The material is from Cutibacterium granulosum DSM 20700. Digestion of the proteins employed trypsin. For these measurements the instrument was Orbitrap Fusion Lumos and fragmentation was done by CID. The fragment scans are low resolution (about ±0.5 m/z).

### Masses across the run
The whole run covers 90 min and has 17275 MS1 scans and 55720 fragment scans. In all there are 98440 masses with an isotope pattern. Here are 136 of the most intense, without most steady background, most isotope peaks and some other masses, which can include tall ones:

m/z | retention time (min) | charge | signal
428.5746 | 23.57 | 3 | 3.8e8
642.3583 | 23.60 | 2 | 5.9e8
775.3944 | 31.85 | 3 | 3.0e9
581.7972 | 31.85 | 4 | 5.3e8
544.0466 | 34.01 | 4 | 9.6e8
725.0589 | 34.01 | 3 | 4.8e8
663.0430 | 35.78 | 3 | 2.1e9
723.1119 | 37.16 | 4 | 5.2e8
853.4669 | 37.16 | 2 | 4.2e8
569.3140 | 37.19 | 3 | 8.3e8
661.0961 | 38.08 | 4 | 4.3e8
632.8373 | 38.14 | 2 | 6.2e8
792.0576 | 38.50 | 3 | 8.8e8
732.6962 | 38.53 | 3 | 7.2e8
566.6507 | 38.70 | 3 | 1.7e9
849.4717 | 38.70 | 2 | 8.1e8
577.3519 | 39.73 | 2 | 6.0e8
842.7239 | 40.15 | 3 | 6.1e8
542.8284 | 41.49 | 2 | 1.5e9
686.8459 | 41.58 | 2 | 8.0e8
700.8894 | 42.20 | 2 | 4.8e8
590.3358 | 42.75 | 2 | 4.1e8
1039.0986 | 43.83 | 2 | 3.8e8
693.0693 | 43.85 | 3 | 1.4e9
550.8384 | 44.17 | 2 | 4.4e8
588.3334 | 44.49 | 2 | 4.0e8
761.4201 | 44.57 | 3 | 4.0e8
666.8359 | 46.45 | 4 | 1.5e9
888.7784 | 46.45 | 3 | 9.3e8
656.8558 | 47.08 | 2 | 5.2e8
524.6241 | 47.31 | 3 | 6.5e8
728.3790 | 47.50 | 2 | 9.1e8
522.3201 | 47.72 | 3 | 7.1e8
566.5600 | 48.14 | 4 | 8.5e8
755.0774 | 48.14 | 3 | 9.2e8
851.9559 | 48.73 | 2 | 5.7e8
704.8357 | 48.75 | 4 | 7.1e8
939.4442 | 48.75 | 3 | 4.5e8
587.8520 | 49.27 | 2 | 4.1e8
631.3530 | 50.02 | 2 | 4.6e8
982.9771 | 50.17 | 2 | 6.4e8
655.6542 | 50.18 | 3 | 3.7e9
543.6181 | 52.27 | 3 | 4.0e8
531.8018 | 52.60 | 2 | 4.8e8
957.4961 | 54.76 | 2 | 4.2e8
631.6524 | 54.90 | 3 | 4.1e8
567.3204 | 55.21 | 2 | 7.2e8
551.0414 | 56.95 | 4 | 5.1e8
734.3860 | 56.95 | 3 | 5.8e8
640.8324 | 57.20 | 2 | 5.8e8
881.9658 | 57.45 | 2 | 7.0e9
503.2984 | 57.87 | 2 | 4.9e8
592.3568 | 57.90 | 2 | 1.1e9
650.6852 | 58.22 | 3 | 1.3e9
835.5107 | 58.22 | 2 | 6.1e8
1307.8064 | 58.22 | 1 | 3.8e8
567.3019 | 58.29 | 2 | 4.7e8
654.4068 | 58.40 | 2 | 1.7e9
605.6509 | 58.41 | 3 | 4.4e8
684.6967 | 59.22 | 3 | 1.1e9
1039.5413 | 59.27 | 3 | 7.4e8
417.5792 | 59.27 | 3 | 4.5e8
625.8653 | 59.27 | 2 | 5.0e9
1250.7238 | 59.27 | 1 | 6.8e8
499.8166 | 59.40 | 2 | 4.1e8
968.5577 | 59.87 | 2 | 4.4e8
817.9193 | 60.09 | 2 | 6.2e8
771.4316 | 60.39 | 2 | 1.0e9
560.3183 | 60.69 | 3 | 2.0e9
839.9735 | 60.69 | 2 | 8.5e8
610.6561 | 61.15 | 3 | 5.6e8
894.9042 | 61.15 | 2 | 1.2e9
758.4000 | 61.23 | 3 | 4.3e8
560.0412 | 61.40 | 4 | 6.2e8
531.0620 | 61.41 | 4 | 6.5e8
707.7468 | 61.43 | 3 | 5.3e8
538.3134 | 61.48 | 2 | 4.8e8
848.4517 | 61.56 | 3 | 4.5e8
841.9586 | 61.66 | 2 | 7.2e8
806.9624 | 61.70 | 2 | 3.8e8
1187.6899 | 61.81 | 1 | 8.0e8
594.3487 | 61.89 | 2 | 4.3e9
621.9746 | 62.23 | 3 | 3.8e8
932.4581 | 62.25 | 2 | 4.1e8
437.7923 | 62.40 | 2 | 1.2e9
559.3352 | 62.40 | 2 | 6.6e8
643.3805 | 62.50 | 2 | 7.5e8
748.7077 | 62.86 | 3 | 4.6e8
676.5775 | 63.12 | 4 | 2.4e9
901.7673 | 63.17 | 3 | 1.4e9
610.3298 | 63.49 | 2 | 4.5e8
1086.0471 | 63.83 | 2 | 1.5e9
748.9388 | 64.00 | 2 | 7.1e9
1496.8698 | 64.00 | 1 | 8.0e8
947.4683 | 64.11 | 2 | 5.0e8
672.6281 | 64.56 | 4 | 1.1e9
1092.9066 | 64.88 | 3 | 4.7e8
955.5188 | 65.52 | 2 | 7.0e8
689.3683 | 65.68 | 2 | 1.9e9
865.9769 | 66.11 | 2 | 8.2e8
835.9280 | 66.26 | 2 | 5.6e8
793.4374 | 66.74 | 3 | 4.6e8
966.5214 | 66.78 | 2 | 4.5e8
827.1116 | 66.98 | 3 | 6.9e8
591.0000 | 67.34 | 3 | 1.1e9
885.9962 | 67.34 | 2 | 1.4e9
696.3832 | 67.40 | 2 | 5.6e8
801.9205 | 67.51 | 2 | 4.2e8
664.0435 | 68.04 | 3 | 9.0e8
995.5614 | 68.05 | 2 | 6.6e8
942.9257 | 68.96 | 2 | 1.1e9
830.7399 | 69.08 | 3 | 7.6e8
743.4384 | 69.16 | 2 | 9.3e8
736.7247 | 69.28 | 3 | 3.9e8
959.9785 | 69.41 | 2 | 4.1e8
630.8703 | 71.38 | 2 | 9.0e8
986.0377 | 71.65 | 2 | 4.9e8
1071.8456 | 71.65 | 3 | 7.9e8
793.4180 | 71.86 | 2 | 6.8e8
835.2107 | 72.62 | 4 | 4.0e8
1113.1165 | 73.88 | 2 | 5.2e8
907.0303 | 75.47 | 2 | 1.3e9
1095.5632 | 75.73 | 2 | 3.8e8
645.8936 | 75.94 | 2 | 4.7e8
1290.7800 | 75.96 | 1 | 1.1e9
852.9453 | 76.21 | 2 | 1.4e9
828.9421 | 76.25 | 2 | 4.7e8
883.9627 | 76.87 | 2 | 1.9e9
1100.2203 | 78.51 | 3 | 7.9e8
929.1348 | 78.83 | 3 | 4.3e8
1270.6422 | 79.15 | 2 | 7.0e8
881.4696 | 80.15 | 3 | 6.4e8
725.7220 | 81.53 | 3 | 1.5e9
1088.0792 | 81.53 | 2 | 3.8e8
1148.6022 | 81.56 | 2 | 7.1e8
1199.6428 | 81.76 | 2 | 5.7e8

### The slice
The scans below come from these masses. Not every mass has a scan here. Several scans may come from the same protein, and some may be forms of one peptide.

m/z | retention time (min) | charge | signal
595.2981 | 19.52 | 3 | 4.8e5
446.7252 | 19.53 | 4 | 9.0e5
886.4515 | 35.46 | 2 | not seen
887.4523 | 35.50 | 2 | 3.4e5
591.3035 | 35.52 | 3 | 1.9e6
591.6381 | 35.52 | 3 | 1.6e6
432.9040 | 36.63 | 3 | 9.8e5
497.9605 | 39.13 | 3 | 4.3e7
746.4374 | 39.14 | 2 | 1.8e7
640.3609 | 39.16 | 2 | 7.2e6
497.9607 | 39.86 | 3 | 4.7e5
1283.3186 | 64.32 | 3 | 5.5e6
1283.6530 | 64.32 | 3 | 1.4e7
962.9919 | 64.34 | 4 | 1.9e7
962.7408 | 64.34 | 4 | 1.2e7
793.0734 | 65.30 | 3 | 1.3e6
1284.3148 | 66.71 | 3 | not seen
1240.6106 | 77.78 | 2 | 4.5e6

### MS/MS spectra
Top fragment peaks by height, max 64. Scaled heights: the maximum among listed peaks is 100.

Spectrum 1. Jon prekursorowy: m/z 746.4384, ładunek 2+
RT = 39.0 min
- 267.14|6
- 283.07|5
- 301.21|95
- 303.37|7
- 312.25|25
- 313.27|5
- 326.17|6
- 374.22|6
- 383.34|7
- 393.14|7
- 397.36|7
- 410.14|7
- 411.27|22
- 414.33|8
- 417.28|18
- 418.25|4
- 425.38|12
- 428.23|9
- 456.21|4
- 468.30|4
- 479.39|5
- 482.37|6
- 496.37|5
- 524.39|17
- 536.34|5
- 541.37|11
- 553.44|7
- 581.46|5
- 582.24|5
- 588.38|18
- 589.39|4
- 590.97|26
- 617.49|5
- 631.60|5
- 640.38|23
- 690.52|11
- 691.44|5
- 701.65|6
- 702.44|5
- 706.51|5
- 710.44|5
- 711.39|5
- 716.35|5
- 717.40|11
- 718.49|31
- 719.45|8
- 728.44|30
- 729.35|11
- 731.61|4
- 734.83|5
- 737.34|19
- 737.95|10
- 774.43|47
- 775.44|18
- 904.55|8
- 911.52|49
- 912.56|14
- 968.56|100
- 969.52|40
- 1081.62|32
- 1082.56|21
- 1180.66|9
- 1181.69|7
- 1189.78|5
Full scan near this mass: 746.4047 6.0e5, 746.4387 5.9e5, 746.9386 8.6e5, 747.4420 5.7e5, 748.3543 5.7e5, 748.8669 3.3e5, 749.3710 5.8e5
What it could be:
* VLVVLGHGETLAGAR: confident, 99%
Peak annotations: 312.25 b3, 374.22 y4, 383.34 a4, 411.27 b4, 456.21 y9^2, 496.37 a5, 524.39 b5, 541.37 y11^2, 553.44 a6, 581.46 b6, 588.38 y6, 589.39 y6 M+1, 590.97 y12^2, 640.38 y13^2, 690.52 a7, 717.40 y7, 718.49 b7, 719.45 b7 M+1, 737.34 precursor-H2O^2, 774.43 y8, 904.55 b9, 911.52 y9, 912.56 y9 M+1, 968.56 y10, 969.52 y10 M+1, 1081.62 y11, 1082.56 y11 M+1, 1180.66 y12, 1181.69 y12 M+1, 1189.78 b12

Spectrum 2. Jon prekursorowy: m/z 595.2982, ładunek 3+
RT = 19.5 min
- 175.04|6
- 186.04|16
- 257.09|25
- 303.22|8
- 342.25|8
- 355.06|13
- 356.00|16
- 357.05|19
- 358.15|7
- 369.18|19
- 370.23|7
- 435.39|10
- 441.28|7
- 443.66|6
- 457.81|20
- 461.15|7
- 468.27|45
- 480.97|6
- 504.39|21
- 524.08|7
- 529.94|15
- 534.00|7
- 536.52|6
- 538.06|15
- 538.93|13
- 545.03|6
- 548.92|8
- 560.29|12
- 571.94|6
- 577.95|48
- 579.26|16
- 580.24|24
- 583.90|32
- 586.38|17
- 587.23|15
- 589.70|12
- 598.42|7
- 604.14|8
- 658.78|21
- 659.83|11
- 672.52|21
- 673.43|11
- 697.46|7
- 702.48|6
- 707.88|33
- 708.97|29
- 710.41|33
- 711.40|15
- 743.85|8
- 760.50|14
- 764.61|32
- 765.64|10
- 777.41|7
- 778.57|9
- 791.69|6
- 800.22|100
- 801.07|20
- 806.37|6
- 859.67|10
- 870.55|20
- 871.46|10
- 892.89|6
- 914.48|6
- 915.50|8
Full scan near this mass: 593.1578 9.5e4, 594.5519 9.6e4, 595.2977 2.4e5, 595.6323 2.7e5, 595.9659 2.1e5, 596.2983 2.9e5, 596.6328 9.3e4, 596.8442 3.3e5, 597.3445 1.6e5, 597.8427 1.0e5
What it could be:
* GQALAHAQHC[+57.0215]LEVGHR: confident, 99%
Peak annotations: 175.04 y1, 186.04 b2, 257.09 b3, 369.18 y3, 370.23 b4, 441.28 b5, 457.81 b9^2, 468.27 y4, 504.39 y8^2, 538.06 b10^2, 560.29 b6-H2O, 579.26 y5-H2O, 580.24 y5-NH3, 658.78 b12^2, 672.52 y11^2, 707.88 y12^2, 710.41 y6, 711.40 y6 M+1, 764.61 y13^2, 777.41 b8, 800.22 y14^2, 870.55 y7, 871.46 y7 M+1, 914.48 b9

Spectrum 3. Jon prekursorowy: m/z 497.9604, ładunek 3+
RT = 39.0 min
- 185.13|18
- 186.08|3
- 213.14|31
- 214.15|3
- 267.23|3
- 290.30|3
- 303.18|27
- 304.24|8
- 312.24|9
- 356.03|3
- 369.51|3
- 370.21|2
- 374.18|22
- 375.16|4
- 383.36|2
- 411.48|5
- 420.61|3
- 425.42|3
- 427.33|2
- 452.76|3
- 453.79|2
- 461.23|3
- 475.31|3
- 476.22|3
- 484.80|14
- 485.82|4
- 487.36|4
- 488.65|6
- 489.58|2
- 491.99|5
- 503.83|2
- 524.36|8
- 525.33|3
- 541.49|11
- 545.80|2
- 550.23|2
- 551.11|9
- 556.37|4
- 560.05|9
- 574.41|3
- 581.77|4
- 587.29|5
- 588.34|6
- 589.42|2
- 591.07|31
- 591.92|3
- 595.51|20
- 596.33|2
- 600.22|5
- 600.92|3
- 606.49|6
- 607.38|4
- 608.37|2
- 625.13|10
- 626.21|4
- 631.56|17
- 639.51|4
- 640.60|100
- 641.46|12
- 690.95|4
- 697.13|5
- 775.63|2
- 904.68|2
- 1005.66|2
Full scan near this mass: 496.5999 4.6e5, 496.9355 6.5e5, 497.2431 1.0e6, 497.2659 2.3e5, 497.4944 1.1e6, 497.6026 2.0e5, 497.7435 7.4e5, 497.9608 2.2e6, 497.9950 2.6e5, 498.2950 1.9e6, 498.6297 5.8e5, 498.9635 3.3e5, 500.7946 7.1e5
The same neutral mass as scan 1, at another charge and at about the same time. Shared peaks include that scan's b3, b5, y4, y6, y11^2, y12^2 and y13^2.
What it could be:
* VLVVLGHGETLAGAR: confident, 99%
Peak annotations: 185.13 a2, 213.14 b2, 303.18 y3, 312.24 b3, 374.18 y4, 375.16 y4 M+1, 452.76 b9^2, 484.80 y10^2, 487.36 y5, 524.36 b5, 525.33 b5 M+1, 541.49 y11^2, 551.11 b11-H2O^2, 560.05 b11^2, 588.34 y6, 589.42 y6 M+1, 591.07 y12^2, 595.51 b12^2, 631.56 y13-H2O^2, 640.60 y13^2, 697.13 y14^2, 1005.66 b10

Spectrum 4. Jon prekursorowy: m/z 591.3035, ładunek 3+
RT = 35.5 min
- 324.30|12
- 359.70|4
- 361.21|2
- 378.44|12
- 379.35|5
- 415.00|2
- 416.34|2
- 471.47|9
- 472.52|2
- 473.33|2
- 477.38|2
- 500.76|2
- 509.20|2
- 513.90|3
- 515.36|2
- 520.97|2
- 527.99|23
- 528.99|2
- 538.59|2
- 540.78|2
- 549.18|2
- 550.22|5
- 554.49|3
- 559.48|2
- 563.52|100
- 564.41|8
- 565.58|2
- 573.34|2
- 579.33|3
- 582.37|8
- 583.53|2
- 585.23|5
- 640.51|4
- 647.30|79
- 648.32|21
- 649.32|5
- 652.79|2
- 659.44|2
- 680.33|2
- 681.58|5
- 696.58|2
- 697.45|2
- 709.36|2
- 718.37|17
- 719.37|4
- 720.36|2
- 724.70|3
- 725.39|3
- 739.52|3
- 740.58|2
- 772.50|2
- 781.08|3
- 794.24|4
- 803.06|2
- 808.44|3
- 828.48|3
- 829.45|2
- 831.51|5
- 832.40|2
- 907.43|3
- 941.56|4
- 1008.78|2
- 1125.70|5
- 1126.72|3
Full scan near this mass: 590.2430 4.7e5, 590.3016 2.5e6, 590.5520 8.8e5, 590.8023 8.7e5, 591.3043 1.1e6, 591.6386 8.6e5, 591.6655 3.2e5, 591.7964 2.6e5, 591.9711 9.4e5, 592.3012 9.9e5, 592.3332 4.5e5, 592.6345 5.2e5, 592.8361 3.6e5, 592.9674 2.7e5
What it could be:
* MARPGDTVLLAPGC[+57.0215]ASR: probable, 90%
Peak annotations: 324.30 y6^2, 359.70 y7^2, 416.34 y8^2, 471.47 b9^2, 527.99 b10^2, 550.22 y5, 563.52 b11^2, 640.51 b13^2, 647.30 y6, 648.32 y6 M+1, 718.37 y7, 719.37 y7 M+1, 828.48 b8, 831.51 y8, 832.40 y8 M+1, 941.56 b9, 1125.70 b11, 1126.72 b11 M+1

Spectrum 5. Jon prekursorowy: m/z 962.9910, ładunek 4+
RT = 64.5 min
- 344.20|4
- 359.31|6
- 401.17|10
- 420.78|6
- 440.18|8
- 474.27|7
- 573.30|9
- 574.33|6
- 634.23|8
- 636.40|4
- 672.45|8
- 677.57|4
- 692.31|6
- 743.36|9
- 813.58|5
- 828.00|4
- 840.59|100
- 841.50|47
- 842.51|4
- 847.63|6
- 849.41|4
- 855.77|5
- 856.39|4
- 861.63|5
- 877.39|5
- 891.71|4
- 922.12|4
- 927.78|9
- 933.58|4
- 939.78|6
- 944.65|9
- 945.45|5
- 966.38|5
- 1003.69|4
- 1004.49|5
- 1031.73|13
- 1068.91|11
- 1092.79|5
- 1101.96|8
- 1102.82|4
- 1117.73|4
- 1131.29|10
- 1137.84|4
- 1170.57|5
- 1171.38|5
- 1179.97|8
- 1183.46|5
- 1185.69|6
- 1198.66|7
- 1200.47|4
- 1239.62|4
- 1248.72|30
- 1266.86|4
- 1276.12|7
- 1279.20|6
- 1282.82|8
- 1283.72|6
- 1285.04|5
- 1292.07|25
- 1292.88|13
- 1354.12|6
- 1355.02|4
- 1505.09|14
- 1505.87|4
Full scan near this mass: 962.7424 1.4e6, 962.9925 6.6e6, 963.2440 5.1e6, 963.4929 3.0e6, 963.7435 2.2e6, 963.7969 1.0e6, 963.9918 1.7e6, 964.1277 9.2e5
What it could be:
* DPQVGQVHVAPGNPGTASFAVN[+0.9840]HDVSPTDLPAVVDLAR: unlikely, 35%
* DPQVGQVHVAPGN[+0.9840]PGTASFAVNHDVSPTDLPAVVDLAR: unlikely, 30%
* DPQVGQVHVAPGNPGTASFAVNHDVSPTDLPAVVDLAR picked at isotope +1: unlikely, 10%
* none of these: unlikely, 25%
Peak annotations, assuming the first: 359.31 y3, 420.78 y8^2, 440.18 b4, 474.27 y4, 573.30 y5, 634.23 y12^2, 672.45 y6, 743.36 y7, 813.58 b17^2, 840.59 y8, 841.50 y8 M+1, 861.63 b8, 927.78 b28^3, 1031.73 b10, 1068.91 y20^2 or y10, 1131.29 y34-H2O^3, 1185.69 b12, 1198.66 y23^2, 1248.72 b25^2, 1282.82 b13-NH3 or b26-H2O^2, 1292.07 b26^2, 1505.09 b30^2

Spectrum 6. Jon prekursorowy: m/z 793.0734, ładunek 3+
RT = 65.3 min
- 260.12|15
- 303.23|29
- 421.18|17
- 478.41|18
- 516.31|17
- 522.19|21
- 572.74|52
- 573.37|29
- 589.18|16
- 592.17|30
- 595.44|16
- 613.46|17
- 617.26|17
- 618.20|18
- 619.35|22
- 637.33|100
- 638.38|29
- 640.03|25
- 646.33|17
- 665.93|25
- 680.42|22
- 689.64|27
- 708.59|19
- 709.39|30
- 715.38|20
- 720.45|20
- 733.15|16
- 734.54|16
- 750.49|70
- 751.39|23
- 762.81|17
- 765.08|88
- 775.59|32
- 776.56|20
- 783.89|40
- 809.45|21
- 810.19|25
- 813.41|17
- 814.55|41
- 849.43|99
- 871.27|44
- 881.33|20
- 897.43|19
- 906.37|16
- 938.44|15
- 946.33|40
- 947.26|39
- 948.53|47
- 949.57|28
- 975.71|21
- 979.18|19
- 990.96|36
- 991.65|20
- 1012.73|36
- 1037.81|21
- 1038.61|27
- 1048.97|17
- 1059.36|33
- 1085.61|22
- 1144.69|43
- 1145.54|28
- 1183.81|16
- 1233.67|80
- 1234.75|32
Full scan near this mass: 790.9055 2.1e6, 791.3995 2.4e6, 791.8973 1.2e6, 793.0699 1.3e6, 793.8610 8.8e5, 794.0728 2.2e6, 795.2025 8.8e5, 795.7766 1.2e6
What it could be:
* IAESLAEHAPDVPVVVLDTMDR: probable, 90%
Peak annotations: 421.18 y3, 522.19 y4, 617.26 b12^2, 619.35 y5-H2O, 637.33 y5, 638.38 y5 M+1, 665.93 b13^2, 715.38 b14^2, 750.49 y6, 751.39 y6 M+1, 765.08 b15^2, 814.55 b16^2, 849.43 y7, 871.27 b17^2, 948.53 y8, 949.57 y8 M+1, 979.18 b19^2, 1144.69 y10, 1145.54 y10 M+1, 1233.67 b12, 1234.75 b12 M+1

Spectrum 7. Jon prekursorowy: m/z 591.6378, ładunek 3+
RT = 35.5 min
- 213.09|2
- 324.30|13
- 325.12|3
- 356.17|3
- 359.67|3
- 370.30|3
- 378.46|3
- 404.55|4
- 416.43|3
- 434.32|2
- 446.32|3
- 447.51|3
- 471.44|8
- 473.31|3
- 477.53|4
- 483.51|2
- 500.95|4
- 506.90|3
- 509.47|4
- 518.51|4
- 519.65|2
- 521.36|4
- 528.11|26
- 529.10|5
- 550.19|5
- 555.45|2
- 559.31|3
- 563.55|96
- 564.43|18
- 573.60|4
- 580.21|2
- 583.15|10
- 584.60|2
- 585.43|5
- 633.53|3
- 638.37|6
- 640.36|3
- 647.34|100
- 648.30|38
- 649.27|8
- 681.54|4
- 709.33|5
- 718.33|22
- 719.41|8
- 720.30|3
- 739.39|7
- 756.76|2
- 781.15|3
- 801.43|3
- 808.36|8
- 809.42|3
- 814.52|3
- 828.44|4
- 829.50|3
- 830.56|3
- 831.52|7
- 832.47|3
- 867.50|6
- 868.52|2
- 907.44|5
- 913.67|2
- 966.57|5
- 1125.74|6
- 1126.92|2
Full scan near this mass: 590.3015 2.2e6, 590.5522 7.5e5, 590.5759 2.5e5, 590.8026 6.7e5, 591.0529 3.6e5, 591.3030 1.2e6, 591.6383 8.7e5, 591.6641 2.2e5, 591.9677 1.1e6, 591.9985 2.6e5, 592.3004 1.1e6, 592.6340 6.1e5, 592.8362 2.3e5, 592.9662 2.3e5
What it could be:
* MARPGDTVLLAPGC[+57.0215]ASR picked at isotope +1: confident, 99%
Peak annotations: 324.30 y6^2, 416.43 y8^2, 471.44 b9^2, 528.11 b10^2, 550.19 y5, 563.55 b11^2, 640.36 b13^2, 647.34 y6, 648.30 y6 M+1, 718.33 y7, 719.41 y7 M+1, 828.44 b8, 829.50 b8 M+1, 831.52 y8, 832.47 y8 M+1, 1125.74 b11, 1126.92 b11 M+1

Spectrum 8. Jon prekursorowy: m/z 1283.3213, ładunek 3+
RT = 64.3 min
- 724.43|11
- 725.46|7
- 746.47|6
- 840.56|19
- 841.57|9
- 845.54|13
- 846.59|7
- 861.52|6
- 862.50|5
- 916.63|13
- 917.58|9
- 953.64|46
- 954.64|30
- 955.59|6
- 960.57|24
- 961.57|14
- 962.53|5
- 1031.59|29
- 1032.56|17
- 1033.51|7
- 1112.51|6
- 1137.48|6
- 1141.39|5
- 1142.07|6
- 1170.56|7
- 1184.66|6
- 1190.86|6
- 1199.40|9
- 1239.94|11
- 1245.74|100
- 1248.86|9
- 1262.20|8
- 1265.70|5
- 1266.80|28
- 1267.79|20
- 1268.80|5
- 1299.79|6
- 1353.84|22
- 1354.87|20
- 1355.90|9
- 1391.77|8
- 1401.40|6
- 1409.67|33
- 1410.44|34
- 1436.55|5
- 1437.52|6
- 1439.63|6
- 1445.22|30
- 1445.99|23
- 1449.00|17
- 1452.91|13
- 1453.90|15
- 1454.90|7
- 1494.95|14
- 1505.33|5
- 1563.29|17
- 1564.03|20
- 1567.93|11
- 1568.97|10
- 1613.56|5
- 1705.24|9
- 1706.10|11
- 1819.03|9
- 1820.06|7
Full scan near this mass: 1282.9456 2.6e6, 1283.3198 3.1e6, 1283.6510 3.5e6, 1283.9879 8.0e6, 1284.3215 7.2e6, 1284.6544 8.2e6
What it could be:
* DPQVGQVHVAPGNPGTASFAVNHDVSPTDLPAVVDLAR: probable, 90%
Peak annotations: 724.43 b7, 840.56 y8, 841.57 y8 M+1, 861.52 b8, 953.64 y9, 954.64 y9 M+1, 960.57 b9, 961.57 b9 M+1, 1031.59 b10, 1032.56 b10 M+1, 1141.39 b23^2, 1266.80 y12, 1267.79 y12 M+1, 1299.79 b13, 1353.84 y13, 1354.87 y13 M+1, 1409.67 y28^2, 1445.22 y29^2, 1452.91 y14, 1453.90 b15, 1454.90 b15 M+1, 1563.29 y31^2, 1567.93 y15, 1568.97 y15 M+1, 1705.24 y34^2, 1819.03 y17, 1820.06 y17 M+1

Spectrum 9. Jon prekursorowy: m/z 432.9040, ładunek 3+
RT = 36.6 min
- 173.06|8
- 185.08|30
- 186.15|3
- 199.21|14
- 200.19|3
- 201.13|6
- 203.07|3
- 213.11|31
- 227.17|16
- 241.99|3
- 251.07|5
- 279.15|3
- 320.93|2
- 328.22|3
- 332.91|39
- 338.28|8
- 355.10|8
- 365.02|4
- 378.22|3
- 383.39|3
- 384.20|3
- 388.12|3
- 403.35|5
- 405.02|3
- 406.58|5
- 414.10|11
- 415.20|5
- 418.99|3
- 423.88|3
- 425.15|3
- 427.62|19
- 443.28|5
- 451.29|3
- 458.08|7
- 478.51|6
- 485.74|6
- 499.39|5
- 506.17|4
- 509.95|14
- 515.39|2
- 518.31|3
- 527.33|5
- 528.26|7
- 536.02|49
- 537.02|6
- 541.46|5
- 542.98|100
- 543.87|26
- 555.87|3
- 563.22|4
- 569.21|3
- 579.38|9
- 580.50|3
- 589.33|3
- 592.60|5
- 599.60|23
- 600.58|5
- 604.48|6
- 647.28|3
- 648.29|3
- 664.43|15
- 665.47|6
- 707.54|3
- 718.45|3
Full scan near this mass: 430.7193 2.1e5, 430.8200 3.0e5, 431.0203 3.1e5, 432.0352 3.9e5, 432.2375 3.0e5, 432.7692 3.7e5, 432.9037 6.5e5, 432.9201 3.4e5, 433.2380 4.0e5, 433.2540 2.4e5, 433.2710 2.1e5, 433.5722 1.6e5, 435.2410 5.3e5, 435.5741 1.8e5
What it could be:
* VLDDFGAPHVVK: confident, 99%
Peak annotations: 185.08 a2, 213.11 b2, 427.62 y8^2, 443.28 b4, 542.98 y10^2, 579.38 y5, 580.50 y5 M+1, 599.60 y11^2, 647.28 b6, 707.54 y7, 718.45 b7

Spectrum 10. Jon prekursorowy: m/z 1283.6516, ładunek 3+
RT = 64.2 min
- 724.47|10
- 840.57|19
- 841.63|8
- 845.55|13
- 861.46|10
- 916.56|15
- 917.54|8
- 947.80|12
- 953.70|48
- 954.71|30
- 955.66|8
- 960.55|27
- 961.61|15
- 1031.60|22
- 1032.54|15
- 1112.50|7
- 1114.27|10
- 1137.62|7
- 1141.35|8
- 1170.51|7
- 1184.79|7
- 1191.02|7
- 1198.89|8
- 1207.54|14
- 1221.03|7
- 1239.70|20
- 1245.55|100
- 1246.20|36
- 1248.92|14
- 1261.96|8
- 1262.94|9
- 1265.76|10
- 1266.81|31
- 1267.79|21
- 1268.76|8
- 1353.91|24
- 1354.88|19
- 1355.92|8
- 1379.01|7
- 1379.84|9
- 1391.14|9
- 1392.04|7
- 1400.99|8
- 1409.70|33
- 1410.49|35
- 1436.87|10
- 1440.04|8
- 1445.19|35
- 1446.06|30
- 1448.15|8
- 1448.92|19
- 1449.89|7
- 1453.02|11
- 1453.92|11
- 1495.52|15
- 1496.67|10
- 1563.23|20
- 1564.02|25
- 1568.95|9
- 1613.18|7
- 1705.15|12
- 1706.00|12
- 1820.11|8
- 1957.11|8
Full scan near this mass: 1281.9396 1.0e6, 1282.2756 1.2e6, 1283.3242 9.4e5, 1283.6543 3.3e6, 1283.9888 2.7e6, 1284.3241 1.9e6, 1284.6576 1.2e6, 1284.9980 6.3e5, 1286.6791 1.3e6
What it could be: not identified

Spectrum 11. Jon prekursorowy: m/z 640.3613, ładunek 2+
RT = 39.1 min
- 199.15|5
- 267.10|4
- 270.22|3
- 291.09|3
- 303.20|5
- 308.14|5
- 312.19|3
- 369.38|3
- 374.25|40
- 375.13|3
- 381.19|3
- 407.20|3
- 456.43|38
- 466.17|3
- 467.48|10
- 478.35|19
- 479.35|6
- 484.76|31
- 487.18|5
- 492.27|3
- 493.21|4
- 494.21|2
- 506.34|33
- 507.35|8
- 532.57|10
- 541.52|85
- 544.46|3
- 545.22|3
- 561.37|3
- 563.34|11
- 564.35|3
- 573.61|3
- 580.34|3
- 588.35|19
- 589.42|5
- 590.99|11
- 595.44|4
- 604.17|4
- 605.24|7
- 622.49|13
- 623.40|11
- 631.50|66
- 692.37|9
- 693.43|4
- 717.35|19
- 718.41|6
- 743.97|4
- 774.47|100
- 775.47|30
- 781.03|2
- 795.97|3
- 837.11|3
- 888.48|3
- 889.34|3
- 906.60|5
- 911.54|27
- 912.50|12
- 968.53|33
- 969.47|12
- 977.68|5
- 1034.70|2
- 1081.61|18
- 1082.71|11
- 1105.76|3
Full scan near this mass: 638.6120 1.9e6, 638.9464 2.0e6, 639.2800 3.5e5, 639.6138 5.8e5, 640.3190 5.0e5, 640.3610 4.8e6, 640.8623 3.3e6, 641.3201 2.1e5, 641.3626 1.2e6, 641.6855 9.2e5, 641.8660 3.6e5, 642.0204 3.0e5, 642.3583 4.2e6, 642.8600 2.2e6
Against scan 3, this peptide measures about 212.15 Da lighter. The two peak together, so the shorter may have broken off the longer in the ion source. The peaks in common include scan 3's y3, y4, y5, y6, y10^2, y11^2 and y12^2. Shifted by that mass: scan 3's b5 to 312.19 (b3 here).
What it could be:
* VVLGHGETLAGAR: confident, 99%
Peak annotations: 199.15 b2, 303.20 y3, 312.19 b3, 369.38 b4, 374.25 y4, 375.13 y4 M+1, 456.43 y9^2, 478.35 a5, 484.76 y10^2, 487.18 y5, 506.34 b5, 507.35 b5 M+1, 541.52 y11^2, 563.34 b6, 564.35 b6 M+1, 588.35 y6, 589.42 y6 M+1, 590.99 y12^2, 631.50 precursor-H2O^2, 692.37 b7, 693.43 b7 M+1, 717.35 y7, 718.41 y7 M+1, 774.47 y8, 888.48 b9-H2O, 906.60 b9, 911.54 y9, 912.50 y9 M+1, 968.53 y10, 969.47 y10 M+1, 977.68 b10, 1034.70 b11, 1081.61 y11, 1082.71 y11 M+1, 1105.76 b12

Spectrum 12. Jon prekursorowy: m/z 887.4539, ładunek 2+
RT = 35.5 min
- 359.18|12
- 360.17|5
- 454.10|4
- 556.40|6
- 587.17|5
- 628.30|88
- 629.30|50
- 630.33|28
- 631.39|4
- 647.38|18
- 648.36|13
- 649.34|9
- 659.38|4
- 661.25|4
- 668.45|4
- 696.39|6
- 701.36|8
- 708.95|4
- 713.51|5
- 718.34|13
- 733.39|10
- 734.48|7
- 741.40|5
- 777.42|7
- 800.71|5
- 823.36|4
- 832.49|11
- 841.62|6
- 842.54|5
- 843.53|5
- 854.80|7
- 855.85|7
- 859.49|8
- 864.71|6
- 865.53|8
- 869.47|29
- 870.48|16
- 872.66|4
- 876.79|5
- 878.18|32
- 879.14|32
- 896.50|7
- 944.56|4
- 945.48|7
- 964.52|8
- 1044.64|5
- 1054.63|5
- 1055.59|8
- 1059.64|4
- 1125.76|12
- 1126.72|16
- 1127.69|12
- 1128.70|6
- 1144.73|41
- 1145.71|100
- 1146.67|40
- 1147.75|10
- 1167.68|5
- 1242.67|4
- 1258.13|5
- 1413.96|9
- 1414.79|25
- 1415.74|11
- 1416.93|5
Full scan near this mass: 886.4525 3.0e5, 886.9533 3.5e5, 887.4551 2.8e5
What it could be:
* MARPGDTVLLAPGC[+57.0215]ASR picked at isotope +2: likely, 75%
* none of these: unlikely, 25%
Peak annotations: 359.18 b3, 628.30 b6, 647.38 y6, 718.34 y7, 944.56 y9, 1054.63 b10, 1125.76 b11, 1126.72 y11-H2O, 1127.69 y11-H2O M+1, 1144.73 y11, 1242.67 y12-NH3, 1413.96 y14

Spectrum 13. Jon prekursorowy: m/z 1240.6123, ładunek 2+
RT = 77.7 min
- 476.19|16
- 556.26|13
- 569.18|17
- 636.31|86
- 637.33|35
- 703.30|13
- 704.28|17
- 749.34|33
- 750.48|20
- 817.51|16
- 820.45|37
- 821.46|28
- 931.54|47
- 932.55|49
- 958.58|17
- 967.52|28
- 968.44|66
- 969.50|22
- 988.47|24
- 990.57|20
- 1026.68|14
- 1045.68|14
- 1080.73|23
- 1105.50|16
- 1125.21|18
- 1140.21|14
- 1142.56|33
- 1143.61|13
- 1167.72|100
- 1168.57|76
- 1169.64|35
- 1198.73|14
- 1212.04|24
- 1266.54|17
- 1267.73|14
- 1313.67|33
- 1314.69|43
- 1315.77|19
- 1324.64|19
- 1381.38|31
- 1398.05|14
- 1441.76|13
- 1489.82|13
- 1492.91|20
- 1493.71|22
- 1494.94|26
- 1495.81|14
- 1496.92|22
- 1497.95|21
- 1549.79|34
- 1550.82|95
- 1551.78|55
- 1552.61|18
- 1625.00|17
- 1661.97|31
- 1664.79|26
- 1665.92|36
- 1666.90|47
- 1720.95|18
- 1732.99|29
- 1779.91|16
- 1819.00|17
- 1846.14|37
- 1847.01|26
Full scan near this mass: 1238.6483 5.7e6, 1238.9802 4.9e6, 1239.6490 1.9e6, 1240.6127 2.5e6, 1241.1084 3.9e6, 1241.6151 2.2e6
What it could be:
* VVVEEFLDGPEVSLFAIC[+57.0215]DGER: confident, 99%
Peak annotations: 476.19 y4, 556.26 b5, 636.31 y5, 637.33 y5 M+1, 703.30 b6, 749.34 y6, 750.48 y6 M+1, 820.45 y7, 931.54 b8, 967.52 y8, 988.47 b9, 1167.72 y10, 1168.57 y10 M+1, 1266.54 y11, 1267.73 y11 M+1, 1313.67 b12, 1492.91 y13, 1549.79 y14, 1664.79 y15

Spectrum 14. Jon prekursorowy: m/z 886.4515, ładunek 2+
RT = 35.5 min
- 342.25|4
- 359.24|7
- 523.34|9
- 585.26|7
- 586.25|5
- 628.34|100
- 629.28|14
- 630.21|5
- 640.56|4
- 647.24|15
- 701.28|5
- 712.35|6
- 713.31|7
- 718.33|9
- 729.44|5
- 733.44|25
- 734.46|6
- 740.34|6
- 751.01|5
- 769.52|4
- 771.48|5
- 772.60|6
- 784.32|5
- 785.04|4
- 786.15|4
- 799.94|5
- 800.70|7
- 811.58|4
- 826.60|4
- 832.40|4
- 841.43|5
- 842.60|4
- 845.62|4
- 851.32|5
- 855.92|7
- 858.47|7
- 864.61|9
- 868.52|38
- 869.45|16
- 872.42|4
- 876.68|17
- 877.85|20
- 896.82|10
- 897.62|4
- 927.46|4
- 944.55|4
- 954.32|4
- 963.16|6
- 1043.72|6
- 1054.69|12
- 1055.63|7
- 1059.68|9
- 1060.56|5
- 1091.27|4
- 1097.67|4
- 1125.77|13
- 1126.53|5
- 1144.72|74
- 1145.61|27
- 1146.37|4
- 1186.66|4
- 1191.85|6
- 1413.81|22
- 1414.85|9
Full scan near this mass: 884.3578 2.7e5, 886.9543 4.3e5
The same neutral mass as scan 4, in a different charge state and at about the same time. Shared peaks include that scan's b11, y6 and y7.
What it could be:
* MARPGDTVLLAPGC[+57.0215]ASR: confident, 99%
Peak annotations: 342.25 b3-NH3, 359.24 b3, 628.34 b6, 629.28 b6 M+1, 647.24 y6, 712.35 b7-NH3, 718.33 y7, 729.44 b7, 877.85 precursor-H2O^2, 927.46 y9-NH3, 944.55 y9, 1043.72 y10, 1054.69 b10, 1055.63 b10 M+1, 1097.67 a11, 1125.77 b11, 1144.72 y11, 1145.61 y11 M+1, 1413.81 y14, 1414.85 y14 M+1

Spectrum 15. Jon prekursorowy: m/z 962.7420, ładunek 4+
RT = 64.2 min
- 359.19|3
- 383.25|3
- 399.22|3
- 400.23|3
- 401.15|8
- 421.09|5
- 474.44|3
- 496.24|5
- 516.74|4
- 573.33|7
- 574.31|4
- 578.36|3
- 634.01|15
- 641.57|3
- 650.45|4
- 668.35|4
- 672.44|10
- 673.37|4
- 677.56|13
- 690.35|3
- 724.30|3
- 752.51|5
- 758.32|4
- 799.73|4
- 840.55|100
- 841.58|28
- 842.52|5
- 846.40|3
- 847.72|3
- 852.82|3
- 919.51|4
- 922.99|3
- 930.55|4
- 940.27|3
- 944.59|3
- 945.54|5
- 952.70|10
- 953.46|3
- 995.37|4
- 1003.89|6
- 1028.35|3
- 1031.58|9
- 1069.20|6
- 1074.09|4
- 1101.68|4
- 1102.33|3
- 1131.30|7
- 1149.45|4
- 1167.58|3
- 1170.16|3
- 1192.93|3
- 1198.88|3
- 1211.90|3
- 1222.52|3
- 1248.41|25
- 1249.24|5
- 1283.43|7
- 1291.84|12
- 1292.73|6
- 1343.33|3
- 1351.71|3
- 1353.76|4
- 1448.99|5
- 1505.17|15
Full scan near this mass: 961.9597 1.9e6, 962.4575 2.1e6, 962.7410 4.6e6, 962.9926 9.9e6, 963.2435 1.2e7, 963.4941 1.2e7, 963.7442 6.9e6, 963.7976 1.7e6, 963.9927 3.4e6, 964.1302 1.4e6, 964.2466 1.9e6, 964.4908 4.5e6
Same neutral mass as scan 8, at another charge and at about the same time. The peaks in common include that scan's b7, b10, y8 and y13.
What it could be:
* DPQVGQVHVAPGNPGTASFAVNHDVSPTDLPAVVDLAR: probable, 90%
Peak annotations: 359.19 y3, 474.44 y4, 573.33 y5, 634.01 y12^2, 672.44 y6, 673.37 y6 M+1, 677.56 y13^2, 724.30 b7, 840.55 y8, 841.58 y8 M+1, 930.55 b19^2, 1031.58 b10, 1167.58 b12-H2O, 1248.41 b25^2, 1291.84 b26^2, 1353.76 y13, 1505.17 b30^2

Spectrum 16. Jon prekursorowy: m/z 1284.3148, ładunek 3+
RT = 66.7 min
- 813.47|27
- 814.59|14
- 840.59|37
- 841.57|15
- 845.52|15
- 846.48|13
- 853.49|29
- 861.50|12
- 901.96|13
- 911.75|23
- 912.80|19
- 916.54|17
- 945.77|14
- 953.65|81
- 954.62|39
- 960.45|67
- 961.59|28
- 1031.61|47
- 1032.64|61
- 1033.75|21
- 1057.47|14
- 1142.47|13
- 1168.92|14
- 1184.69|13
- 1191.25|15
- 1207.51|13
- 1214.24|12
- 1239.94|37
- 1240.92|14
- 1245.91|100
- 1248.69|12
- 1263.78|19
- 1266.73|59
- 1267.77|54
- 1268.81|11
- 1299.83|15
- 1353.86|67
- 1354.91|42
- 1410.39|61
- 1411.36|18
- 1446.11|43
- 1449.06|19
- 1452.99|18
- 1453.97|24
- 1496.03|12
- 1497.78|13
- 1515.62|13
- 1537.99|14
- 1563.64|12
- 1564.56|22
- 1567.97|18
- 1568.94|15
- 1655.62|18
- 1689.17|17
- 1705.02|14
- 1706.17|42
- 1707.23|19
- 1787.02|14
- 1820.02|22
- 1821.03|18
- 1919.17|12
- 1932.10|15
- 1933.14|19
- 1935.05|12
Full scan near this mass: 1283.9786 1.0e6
What it could be:
* DPQVGQVHVAPGNPGTASFAVN[+0.9840]HDVSPTDLPAVVDLAR picked at isotope +2: possible, 60%
* DPQVGQVHVAPGN[+0.9840]PGTASFAVNHDVSPTDLPAVVDLAR picked at isotope +2: unlikely, 25%
* none of these: unlikely, 15%
Peak annotations, assuming the first: 813.47 b17^2, 840.59 y8, 841.57 y8 M+1, 861.50 b8, 953.65 y9, 954.62 y9 M+1, 1031.61 b10, 1248.69 b25^2 or y12-H2O, 1266.73 y12, 1267.77 y12 M+1, 1299.83 b13, 1353.86 y13, 1354.91 y13 M+1, 1449.06 b29^2, 1452.99 y14, 1563.64 y31^2, 1567.97 y15, 1568.94 y15 M+1, 1705.02 y16, 1820.02 y17, 1821.03 y17 M+1, 1919.17 y18

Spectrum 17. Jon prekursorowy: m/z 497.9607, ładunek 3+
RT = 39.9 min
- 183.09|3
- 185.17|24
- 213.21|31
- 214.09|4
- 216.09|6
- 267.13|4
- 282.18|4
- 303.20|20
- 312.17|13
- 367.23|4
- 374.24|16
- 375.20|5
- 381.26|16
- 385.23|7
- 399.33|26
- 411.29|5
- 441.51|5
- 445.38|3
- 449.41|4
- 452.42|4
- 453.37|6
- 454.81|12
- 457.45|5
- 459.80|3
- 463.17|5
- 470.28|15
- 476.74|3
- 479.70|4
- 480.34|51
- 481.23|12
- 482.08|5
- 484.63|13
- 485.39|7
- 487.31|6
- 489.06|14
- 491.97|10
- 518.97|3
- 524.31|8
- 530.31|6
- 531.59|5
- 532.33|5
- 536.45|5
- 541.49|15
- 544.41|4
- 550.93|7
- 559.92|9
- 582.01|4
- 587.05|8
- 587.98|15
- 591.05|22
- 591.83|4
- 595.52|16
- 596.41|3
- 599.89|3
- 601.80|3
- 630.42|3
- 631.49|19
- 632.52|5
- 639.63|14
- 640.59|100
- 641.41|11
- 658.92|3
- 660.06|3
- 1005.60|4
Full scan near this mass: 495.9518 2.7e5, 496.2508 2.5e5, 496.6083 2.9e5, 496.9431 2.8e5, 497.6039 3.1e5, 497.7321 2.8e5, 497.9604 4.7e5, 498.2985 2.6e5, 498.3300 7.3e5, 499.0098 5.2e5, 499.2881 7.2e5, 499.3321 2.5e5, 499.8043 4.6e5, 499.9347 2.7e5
Same precursor as scan 3. The peaks in common include scan 3's b12^2, y3, y4, y5, y10^2, y11^2, y12^2 and y13^2.
What it could be:
* VLVVLGHGETLAGAR: confident, 99%
Peak annotations: 185.17 a2, 213.21 b2, 303.20 y3, 312.17 b3, 374.24 y4, 375.20 y4 M+1, 411.29 b4, 470.28 y5-NH3, 484.63 y10^2, 487.31 y5, 491.97 precursor-H2O^3, 524.31 b5, 541.49 y11^2, 559.92 b11^2, 591.05 y12^2, 595.52 b12^2, 631.49 y13-H2O^2, 640.59 y13^2, 1005.60 b10

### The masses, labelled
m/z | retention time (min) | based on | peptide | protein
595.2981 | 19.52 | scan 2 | GQALAHAQHC[+57.0215]LEVGHR | purD
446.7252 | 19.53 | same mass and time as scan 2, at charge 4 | GQALAHAQHC[+57.0215]LEVGHR | purD
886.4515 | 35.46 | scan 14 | MARPGDTVLLAPGC[+57.0215]ASR | murD
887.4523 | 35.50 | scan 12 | MARPGDTVLLAPGC[+57.0215]ASR picked at isotope +2 (uncertain) | murD, if the peptide is right
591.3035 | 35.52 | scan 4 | MARPGDTVLLAPGC[+57.0215]ASR | murD
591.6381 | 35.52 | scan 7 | MARPGDTVLLAPGC[+57.0215]ASR picked at isotope +1 | murD
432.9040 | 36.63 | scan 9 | VLDDFGAPHVVK | purD
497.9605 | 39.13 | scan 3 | VLVVLGHGETLAGAR | purD
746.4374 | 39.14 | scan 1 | VLVVLGHGETLAGAR | purD
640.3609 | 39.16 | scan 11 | VVLGHGETLAGAR | purD
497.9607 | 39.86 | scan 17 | VLVVLGHGETLAGAR | purD
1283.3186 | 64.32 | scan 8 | DPQVGQVHVAPGNPGTASFAVNHDVSPTDLPAVVDLAR | purD
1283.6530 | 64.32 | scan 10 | unknown | -
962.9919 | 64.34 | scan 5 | DPQVGQVHVAPGNPGTASFAVN[+0.9840]HDVSPTDLPAVVDLAR (only a guess) | purD, if the peptide is right
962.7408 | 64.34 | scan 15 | DPQVGQVHVAPGNPGTASFAVNHDVSPTDLPAVVDLAR | purD
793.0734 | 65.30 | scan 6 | IAESLAEHAPDVPVVVLDTMDR | murD
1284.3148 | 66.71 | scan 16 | DPQVGQVHVAPGNPGTASFAVN[+0.9840]HDVSPTDLPAVVDLAR picked at isotope +2 (uncertain) | purD
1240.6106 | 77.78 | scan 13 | VVVEEFLDGPEVSLFAIC[+57.0215]DGER | purD

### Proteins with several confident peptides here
- Scans 1, 2, 3, 8, 9, 11, 13, 15, 16 and 17: 6 peptides of Phosphoribosylamine--glycine ligase (purD, U1EYA3). These scans cover residues 22-59, 132-143, 160-197 and 372-386 of its 449 residues. Scan 5 may belong here too.
- Scans 4, 6, 7 and 14: 2 peptides of UDP-N-acetylmuramoylalanine--D-glutamate ligase (murD, A0A9X5LUX9). These scans cover residues 418-439 and 452-468 of its 500 residues. Scan 12 may belong here too.